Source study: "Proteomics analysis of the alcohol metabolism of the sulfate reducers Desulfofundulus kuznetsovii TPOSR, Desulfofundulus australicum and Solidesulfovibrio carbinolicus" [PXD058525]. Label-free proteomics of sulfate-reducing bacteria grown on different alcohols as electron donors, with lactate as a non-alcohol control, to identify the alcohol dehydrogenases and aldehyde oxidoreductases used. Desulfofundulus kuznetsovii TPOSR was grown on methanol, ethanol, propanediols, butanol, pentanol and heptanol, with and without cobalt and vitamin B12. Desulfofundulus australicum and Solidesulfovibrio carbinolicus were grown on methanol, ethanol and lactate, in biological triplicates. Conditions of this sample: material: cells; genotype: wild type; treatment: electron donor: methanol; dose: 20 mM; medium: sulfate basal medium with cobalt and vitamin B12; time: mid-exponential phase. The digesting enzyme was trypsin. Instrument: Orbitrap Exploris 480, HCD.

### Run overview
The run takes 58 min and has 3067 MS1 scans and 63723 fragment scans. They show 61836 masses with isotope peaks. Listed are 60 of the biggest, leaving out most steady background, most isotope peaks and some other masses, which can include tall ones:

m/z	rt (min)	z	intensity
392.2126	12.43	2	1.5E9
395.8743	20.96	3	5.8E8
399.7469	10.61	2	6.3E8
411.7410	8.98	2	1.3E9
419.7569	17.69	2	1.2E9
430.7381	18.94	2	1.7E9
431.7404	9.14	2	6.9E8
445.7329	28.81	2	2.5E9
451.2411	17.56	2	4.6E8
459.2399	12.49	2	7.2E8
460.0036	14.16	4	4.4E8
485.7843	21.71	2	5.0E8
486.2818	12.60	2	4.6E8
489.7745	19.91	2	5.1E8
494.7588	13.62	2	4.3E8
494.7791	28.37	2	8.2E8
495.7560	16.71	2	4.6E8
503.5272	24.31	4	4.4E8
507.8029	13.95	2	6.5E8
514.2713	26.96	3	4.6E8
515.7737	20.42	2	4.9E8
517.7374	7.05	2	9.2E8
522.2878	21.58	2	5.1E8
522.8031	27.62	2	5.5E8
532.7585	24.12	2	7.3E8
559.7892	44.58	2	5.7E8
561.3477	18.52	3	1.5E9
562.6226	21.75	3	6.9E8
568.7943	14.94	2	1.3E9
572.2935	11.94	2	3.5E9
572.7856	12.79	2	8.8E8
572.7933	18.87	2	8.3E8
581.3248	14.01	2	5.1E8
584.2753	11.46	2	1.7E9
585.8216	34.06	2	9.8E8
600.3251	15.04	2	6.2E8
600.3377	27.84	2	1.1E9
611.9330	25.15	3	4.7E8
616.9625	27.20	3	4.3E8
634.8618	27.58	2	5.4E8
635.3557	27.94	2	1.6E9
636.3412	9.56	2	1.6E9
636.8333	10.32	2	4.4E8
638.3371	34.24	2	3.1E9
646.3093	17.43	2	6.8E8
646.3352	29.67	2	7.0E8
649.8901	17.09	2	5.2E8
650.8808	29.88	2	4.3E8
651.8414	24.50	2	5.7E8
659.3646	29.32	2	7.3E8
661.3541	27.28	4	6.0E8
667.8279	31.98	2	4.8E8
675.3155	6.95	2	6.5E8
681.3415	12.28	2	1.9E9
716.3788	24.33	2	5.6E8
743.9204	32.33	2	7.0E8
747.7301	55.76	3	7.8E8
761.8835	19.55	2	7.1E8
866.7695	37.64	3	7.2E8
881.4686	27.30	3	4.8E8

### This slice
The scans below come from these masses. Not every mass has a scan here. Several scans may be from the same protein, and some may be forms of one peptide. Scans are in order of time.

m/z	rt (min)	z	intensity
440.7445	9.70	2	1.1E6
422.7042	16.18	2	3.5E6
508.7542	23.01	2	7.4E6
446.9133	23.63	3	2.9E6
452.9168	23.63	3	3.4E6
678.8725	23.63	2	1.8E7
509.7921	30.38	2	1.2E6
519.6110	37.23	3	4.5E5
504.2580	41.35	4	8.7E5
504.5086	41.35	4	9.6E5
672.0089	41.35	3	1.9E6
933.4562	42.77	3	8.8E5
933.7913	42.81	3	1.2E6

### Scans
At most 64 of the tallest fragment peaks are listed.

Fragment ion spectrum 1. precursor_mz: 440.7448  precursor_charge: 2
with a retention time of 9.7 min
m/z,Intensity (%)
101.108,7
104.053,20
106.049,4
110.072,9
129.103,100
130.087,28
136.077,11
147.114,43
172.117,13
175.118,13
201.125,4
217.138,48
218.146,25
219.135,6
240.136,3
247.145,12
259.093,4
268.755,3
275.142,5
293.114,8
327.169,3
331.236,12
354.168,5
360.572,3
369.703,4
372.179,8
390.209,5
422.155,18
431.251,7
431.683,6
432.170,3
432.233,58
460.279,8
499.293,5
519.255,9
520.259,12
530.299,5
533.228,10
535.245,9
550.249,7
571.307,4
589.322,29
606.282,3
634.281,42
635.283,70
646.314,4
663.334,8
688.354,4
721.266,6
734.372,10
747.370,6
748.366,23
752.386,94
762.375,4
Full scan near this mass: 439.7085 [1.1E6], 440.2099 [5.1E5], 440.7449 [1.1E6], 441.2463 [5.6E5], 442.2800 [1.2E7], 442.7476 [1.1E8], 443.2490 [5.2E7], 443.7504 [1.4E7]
Peptide matches:
1. KYEELAK 99%
Annotation: 129.103 (y1-H2O), 752.386 (y6), 432.233 (precursor-NH3++), 147.114 (y1), 589.322 (y5), 130.087 (y1-NH3), 422.155 (internal YEE), 331.236 (y3), 136.077 (imm(Y)), 533.228 (b4-NH3), 734.372 (b6), 535.245 (internal YEEL), 293.114 (internal YE), 460.279 (y4), 663.334 (b5), 372.179 (internal EEL), 550.249 (b4), 101.108 (a1), 275.142 (b2-NH3), 354.168 (internal EEL-H2O), 201.125 (y2-NH3), 571.307 (y5-H2O), 646.314 (b5-NH3), 259.093 (internal EE)
Probably mixed in: MIDESQR, charge 2, m/z 439.71; its peaks: 175.118 (y1), 390.209 (y3), 519.255 (y4), 634.281 (y5), 747.370 (y6)

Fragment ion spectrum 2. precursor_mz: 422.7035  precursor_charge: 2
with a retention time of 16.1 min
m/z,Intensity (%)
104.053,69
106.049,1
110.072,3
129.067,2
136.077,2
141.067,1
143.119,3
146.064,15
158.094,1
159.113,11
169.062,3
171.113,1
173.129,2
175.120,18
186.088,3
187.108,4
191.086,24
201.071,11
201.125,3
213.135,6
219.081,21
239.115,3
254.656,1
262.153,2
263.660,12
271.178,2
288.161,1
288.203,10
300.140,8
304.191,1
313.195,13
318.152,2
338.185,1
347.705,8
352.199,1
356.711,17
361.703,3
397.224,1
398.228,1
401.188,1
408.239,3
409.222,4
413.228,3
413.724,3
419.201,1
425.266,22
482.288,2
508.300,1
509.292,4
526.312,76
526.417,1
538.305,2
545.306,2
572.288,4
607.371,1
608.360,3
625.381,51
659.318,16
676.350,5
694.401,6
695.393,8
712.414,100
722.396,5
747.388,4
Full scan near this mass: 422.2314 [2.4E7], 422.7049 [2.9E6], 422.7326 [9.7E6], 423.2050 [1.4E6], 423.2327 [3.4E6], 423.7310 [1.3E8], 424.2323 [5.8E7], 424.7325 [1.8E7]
Peptide matches:
1. GQSYFSR 75%
Annotation: 175.120 (y1), 659.318 (y5), 409.222 (y3), 572.288 (y4), 186.088 (b2), 169.062 (b2-NH3), 136.077 (imm(Y)), 262.153 (y2), 158.094 (a2)

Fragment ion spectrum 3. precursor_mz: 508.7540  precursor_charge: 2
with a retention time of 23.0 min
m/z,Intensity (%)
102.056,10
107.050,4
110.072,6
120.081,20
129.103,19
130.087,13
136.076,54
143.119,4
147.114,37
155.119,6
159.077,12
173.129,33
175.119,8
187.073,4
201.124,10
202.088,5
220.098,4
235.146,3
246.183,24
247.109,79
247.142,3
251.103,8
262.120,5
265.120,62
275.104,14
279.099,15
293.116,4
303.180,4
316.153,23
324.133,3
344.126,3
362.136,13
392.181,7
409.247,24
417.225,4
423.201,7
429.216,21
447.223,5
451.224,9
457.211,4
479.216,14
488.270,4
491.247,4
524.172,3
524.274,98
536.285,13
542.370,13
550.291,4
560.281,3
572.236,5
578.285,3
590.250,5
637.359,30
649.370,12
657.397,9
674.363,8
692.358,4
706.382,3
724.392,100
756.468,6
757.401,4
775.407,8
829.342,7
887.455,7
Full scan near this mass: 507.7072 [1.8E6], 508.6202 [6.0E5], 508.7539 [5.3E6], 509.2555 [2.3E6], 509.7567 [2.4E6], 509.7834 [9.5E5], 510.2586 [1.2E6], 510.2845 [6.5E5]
Peptide matches:
1. EYSIDYVK 99%
Annotation: 724.392 (y6), 524.274 (y4), 265.120 (a2), 136.076 (imm(Y)), 147.114 (y1), 173.129 (internal SI-CO), 637.359 (y5), 246.183 (y2), 409.247 (y3), 316.153 (internal SID), 129.103 (y1-H2O), 279.099 (internal DY), 479.216 (internal YSID), 275.104 (b2-H2O), 130.087 (y1-NH3), 362.136 (b3-H2O), 201.124 (internal SI), 102.056 (a1), 251.103 (internal YS), 887.455 (y7), 392.181 (internal IDY), 590.250 (b5-H2O), 293.116 (b2), 706.382 (y6-H2O)
Probably mixed in: HADVLLVTGTVNQR, charge 3, m/z 508.29; its peaks: 175.119 (y1), 303.180 (y2), 324.133 (b3), 417.225 (y3), 423.201 (b4), 536.285 (b5), 649.370 (b6), 674.363 (y6), 775.407 (y7)

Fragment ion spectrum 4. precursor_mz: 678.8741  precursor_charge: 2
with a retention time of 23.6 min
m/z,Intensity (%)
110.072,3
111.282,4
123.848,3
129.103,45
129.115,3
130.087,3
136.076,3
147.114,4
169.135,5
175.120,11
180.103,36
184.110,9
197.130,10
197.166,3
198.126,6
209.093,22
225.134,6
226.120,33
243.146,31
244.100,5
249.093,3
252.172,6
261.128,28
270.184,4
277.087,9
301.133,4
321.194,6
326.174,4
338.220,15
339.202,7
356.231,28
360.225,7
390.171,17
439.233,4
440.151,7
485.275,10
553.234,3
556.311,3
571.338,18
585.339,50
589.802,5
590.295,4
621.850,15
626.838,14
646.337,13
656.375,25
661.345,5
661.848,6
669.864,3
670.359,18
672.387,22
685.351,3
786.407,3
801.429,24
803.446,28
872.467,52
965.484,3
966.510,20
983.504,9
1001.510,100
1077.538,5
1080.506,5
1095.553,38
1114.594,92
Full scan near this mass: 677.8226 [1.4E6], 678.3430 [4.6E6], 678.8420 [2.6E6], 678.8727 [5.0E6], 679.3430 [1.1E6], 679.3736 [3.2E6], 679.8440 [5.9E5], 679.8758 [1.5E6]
Peptide matches:
1. NKLEAETPIWR 99%
Annotation: 1001.510 (y8), 1114.594 (y9), 872.467 (y7), 226.120 (b2-NH3), 243.146 (b2), 356.231 (b3), 801.429 (y6), 672.387 (y5), 670.359 (precursor-NH3++), 571.338 (y4), 621.850 (y10++), 338.220 (b3-H2O), 175.120 (y1), 485.275 (b4), 983.504 (y8-H2O), 339.202 (b3-NH3), 225.134 (b2-H2O), 685.351 (b6), 556.311 (b5), 669.864 (precursor-H2O++), 786.407 (b7), 129.115 (imm(R))

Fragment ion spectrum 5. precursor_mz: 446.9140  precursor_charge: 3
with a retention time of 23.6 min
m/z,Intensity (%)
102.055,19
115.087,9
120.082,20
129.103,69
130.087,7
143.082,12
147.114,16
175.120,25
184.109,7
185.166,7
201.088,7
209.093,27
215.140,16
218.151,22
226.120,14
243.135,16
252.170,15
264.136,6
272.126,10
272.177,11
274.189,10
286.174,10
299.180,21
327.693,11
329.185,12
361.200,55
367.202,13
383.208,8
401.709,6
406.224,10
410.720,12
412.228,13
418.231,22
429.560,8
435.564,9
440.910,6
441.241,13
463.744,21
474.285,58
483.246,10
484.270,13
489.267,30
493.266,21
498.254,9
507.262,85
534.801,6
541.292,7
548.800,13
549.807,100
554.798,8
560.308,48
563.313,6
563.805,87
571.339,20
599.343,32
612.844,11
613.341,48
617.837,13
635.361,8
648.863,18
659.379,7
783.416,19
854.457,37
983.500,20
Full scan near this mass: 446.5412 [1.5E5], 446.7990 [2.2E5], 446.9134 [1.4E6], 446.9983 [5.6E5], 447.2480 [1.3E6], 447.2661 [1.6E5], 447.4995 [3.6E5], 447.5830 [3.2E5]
Relative to scan 4, the neutral mass is about 18.01 Da lighter. Shared peaks include that scan's y1 and y4. Moved by the same mass, divided by the ion's charge: scan 4's y6 to 783.416, y7 to 854.457, y8 to 983.500, y10++ to 612.844.
Peptide matches:
1. NKLEAET(-h2o)PIWR 85%
Annotation: 474.285 (y3), 361.200 (y2), 854.457 (y7), 175.120 (y1), 571.339 (y4), 983.500 (y8), 102.055 (imm(E)), 783.416 (y6), 226.120 (b2-NH3), 441.241 (precursor-NH3+++), 548.800 (y9++), 327.693 (y5++), 612.844 (y10++), 483.246 (y8-H2O++), 286.174 (y4++), 383.208 (y6-H2O++), 440.910 (precursor-H2O+++)

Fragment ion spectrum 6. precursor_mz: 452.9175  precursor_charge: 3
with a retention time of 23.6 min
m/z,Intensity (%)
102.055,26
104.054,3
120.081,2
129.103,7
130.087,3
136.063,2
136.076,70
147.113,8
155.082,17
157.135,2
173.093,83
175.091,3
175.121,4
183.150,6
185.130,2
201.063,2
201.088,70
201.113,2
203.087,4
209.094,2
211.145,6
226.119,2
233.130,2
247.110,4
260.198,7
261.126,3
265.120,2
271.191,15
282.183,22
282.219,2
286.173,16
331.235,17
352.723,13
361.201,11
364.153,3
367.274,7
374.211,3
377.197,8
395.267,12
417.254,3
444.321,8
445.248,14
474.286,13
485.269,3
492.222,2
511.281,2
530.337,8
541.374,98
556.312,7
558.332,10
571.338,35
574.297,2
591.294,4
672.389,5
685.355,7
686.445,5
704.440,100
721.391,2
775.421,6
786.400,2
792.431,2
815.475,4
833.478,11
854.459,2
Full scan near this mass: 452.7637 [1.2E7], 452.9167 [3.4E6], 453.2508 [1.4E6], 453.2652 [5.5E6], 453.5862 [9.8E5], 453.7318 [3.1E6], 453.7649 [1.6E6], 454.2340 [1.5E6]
Same neutral mass as scan 4, at another charge and at about the same time. Recurring here: scan 4's b4, b5, b6, b7, y1, y4 and y5.
Peptide matches:
1. NKLEAETPIWR 90%
Annotation: 571.338 (y4), 102.055 (imm(E)), 286.173 (y4++), 474.286 (y3), 361.201 (y2), 685.355 (b6), 556.312 (b5), 672.389 (y5), 175.121 (y1), 485.269 (b4), 226.119 (b2-NH3), 854.459 (y7-H2O), 786.400 (b7)
Probably mixed in: AEYPLAIK, charge 2, m/z 452.76; its peaks: 147.113 (y1), 201.088 (b2), 260.198 (y2), 331.235 (y3), 364.153 (b3), 444.321 (y4), 541.374 (y5), 704.440 (y6), 833.478 (y7)

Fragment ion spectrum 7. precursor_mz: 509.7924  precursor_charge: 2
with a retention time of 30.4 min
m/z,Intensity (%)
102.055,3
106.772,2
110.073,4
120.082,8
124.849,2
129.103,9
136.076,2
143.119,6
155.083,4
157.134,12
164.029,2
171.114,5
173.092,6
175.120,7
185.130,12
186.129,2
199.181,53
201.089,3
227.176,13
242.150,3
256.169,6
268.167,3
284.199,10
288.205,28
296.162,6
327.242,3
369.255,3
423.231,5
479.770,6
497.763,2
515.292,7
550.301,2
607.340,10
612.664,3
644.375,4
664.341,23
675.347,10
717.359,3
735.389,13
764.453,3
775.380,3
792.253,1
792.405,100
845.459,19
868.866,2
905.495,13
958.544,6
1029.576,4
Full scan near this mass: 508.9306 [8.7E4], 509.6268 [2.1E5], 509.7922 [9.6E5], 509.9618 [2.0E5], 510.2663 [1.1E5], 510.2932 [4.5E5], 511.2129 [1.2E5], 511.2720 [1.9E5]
Peptide matches:
1. LLGAGGFDIR 99%
Annotation: 792.405 (y8), 199.181 (a2), 288.205 (y2), 664.341 (y6), 735.389 (y7), 227.176 (b2), 905.495 (y9), 284.199 (b3), 120.082 (imm(F)), 175.120 (y1), 143.119 (internal LG-CO), 171.114 (internal LG), 775.380 (y8-NH3), 242.150 (internal LGA), 550.301 (y4)
Probably mixed in: EAIALALGLDEAGRK, charge 3, m/z 509.63; its peaks: 201.089 (b2), 675.347 (y6), 845.459 (y8), 958.544 (y9), 1029.576 (y10)

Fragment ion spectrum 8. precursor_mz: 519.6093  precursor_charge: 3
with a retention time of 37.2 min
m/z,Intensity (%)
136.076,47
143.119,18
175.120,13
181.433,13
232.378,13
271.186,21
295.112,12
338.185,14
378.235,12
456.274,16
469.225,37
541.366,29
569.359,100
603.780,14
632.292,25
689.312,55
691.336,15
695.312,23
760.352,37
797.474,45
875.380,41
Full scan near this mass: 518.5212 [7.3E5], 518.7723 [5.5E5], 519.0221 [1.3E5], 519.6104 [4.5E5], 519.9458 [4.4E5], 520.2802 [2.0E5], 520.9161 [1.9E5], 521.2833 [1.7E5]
Peptide matches:
1. RLWLIDAGYMYR 99%
Annotation: 569.359 (b4), 689.312 (y5), 136.076 (imm(Y)), 797.474 (b6), 875.380 (y7), 760.352 (y6), 469.225 (y3), 541.366 (a4), 632.292 (y4), 456.274 (b3), 338.185 (y2), 175.120 (y1), 295.112 (internal YM)

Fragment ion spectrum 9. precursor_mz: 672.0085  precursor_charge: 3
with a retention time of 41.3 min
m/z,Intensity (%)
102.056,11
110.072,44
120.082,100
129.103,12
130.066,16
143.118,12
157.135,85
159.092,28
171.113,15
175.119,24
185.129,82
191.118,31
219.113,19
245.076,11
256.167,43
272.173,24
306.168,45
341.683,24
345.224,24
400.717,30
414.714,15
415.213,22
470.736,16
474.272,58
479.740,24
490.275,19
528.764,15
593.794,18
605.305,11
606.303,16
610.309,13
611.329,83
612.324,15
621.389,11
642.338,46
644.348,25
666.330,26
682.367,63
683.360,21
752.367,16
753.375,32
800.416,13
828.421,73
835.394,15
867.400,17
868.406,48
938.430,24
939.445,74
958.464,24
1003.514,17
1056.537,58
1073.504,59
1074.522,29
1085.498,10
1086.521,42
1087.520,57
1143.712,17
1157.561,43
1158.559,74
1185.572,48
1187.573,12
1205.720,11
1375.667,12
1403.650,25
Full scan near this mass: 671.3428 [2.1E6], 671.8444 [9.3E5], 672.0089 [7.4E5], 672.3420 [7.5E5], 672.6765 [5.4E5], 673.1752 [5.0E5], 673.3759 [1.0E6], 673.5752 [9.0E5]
Peptide matches:
1. ADRIWWIDEFAHEVAR 99%
Annotation: 120.082 (imm(F)), 611.329 (y5), 828.421 (b6), 682.367 (y6), 1073.504 (y9), 474.272 (y4), 1056.537 (b8), 1185.572 (b9), 642.338 (b5), 306.168 (y5++), 110.072 (imm(H)), 191.118 (internal FA-CO), 159.092 (imm(W)), 666.330 (precursor-NH3+++), 1403.650 (b11), 479.740 (y8++), 341.683 (y6++), 958.464 (y8), 175.119 (y1), 345.224 (y3), 415.213 (y7++), 219.113 (internal FA), 593.794 (y10++), 470.736 (y8-H2O++), 414.714 (b6++), 528.764 (b8++), 835.394 (b13++), 171.113 (internal VA), 143.118 (internal VA-CO), 245.076 (internal DE), 102.056 (imm(E))
Probably mixed in: ALAFADFDAFPR, charge 2, m/z 670.84; its peaks: 185.129 (b2), 256.167 (b3), 272.173 (y2), 490.275 (y4), 605.305 (y5), 867.400 (y7)

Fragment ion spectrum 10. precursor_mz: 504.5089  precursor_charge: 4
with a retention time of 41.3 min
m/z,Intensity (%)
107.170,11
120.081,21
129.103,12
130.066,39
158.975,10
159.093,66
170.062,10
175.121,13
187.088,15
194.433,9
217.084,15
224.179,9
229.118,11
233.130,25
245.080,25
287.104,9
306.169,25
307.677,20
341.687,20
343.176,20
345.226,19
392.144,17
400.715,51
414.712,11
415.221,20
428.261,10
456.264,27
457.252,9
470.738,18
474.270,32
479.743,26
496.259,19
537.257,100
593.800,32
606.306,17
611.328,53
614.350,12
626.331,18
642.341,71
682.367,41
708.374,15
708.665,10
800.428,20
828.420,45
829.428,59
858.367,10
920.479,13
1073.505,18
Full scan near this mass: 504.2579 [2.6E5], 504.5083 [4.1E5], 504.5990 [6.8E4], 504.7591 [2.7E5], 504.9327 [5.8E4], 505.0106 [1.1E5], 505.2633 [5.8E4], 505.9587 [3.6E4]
Peptide matches:
1. ADRIWWIDEFAHEVAR as its M+1 isotope 99%
Annotation: 537.257 (y9++), 642.341 (b5), 159.093 (imm(W)), 829.428 (y7), 611.328 (y5), 828.420 (b6), 682.367 (y6), 593.800 (y10++), 474.270 (y4), 456.264 (b4), 479.743 (y8++), 245.080 (internal DE), 306.169 (y5++), 120.081 (imm(F)), 343.176 (b3), 800.428 (a6), 415.221 (y7++), 341.687 (y6++), 345.226 (y3), 1073.505 (y9), 470.738 (y8-H2O++), 217.084 (internal DE-CO), 175.121 (y1), 229.118 (internal ID), 414.712 (b6++)

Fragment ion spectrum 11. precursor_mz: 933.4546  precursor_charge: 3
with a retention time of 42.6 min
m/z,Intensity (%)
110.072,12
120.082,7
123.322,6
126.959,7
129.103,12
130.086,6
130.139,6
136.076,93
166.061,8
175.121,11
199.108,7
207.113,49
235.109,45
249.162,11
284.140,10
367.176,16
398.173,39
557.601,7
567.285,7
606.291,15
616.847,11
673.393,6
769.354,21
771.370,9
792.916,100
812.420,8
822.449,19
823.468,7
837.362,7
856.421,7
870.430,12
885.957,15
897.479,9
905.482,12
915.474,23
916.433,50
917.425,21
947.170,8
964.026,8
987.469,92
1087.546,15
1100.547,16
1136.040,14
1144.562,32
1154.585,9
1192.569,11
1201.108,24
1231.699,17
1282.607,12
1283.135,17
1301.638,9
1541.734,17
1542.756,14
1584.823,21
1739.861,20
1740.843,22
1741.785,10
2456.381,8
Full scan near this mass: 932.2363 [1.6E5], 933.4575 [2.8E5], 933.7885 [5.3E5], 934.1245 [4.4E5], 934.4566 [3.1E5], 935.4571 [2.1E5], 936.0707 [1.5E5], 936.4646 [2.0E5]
Peptide matches:
1. AYYLNSIPHPTPESQIAFYNWMR 99%
Annotation: 136.076 (imm(Y)), 987.469 (y7), 916.433 (y6), 207.113 (a2), 235.109 (b2), 398.173 (b3), 1144.562 (y19++), 1201.108 (y20++), 769.354 (y5), 1739.861 (y14), 1541.734 (y12), 1100.547 (y8), 606.291 (y4), 1087.546 (y18++), 1136.040 (y19-NH3++), 870.430 (y14++), 110.072 (imm(H)), 1192.569 (y20-NH3++), 175.121 (y1), 771.370 (y12++), 120.082 (imm(F)), 199.108 (internal PT)

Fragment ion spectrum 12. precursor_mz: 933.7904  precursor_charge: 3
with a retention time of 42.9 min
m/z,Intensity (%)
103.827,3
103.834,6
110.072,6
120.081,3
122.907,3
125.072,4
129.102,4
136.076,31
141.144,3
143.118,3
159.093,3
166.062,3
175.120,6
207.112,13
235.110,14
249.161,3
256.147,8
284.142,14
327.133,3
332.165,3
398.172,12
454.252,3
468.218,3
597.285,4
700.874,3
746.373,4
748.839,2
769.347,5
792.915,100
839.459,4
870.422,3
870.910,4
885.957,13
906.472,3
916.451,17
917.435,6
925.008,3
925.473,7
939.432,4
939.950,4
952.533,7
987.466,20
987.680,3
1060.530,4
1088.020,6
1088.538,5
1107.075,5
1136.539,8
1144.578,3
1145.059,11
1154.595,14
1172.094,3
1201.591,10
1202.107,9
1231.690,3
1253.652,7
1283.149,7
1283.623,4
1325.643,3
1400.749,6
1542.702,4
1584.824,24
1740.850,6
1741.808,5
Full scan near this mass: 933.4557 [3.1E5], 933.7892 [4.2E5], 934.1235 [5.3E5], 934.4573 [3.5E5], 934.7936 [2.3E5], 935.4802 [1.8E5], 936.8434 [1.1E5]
Compared with scan 11, this peptide measures about 1.01 Da heavier. Shared peaks include scan 11's b2, b3, y1, y5 and y7. Shifted by that mass, divided by the ion's charge: that scan's y19++ to 1145.059, y20++ to 1201.591.
Peptide matches:
1. AYYLNSIPHPTPESQ(deam)IAFYNWMR 80%
Annotation: 136.076 (imm(Y)), 987.466 (y7), 235.110 (b2), 207.112 (a2), 398.172 (b3), 1145.059 (y19++), 1201.591 (y20++), 1136.539 (y19-NH3++), 175.120 (y1), 1088.020 (y18++), 110.072 (imm(H)), 1088.538 (b19-H2O++), 769.347 (y5), 870.910 (y14++), 1542.702 (y12), 939.432 (y15++), 159.093 (imm(W)), 120.081 (imm(F))

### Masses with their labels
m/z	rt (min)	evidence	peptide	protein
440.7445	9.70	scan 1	KYEELAK	Glycosyl transferase family 2 (A0A4P6HL03)
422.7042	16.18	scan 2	GQSYFSR (uncertain)	NYN domain-containing protein (A0A4P6HN03), if the peptide is right
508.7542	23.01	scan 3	EYSIDYVK	NYN domain-containing protein (A0A4P6HN03)
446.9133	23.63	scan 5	NKLEAET(-h2o)PIWR	NYN domain-containing protein (A0A4P6HN03)
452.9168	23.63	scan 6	NKLEAETPIWR	NYN domain-containing protein (A0A4P6HN03)
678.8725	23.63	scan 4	NKLEAETPIWR	NYN domain-containing protein (A0A4P6HN03)
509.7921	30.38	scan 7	LLGAGGFDIR	Glycosyl transferase family 2 (A0A4P6HL03)
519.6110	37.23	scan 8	RLWLIDAGYMYR	NYN domain-containing protein (A0A4P6HN03)
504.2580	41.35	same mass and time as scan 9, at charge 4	ADRIWWIDEFAHEVAR	NYN domain-containing protein (A0A4P6HN03)
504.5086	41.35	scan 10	ADRIWWIDEFAHEVAR as its M+1 isotope	NYN domain-containing protein (A0A4P6HN03)
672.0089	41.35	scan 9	ADRIWWIDEFAHEVAR	NYN domain-containing protein (A0A4P6HN03)
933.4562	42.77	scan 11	AYYLNSIPHPTPESQIAFYNWMR	NYN domain-containing protein (A0A4P6HN03)
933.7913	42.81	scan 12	AYYLNSIPHPTPESQ(deam)IAFYNWMR (uncertain)	NYN domain-containing protein (A0A4P6HN03), if the peptide is right

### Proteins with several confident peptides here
- Scans 1 and 7: 2 peptides of Glycosyl transferase family 2 (C3Y92_11840, A0A4P6HL03, Solidesulfovibrio carbinolicus). These scans cover residues 449-458 and 541-547 of its 555 residues.
- Scans 3, 4, 5, 6, 8, 9, 10 and 11: 5 peptides of NYN domain-containing protein (C3Y92_04275, A0A4P6HN03, Solidesulfovibrio carbinolicus). These scans cover residues 5-16, 24-31, 34-67 and 178-193 of its 199 residues. Scans 2 and 12 may belong here too.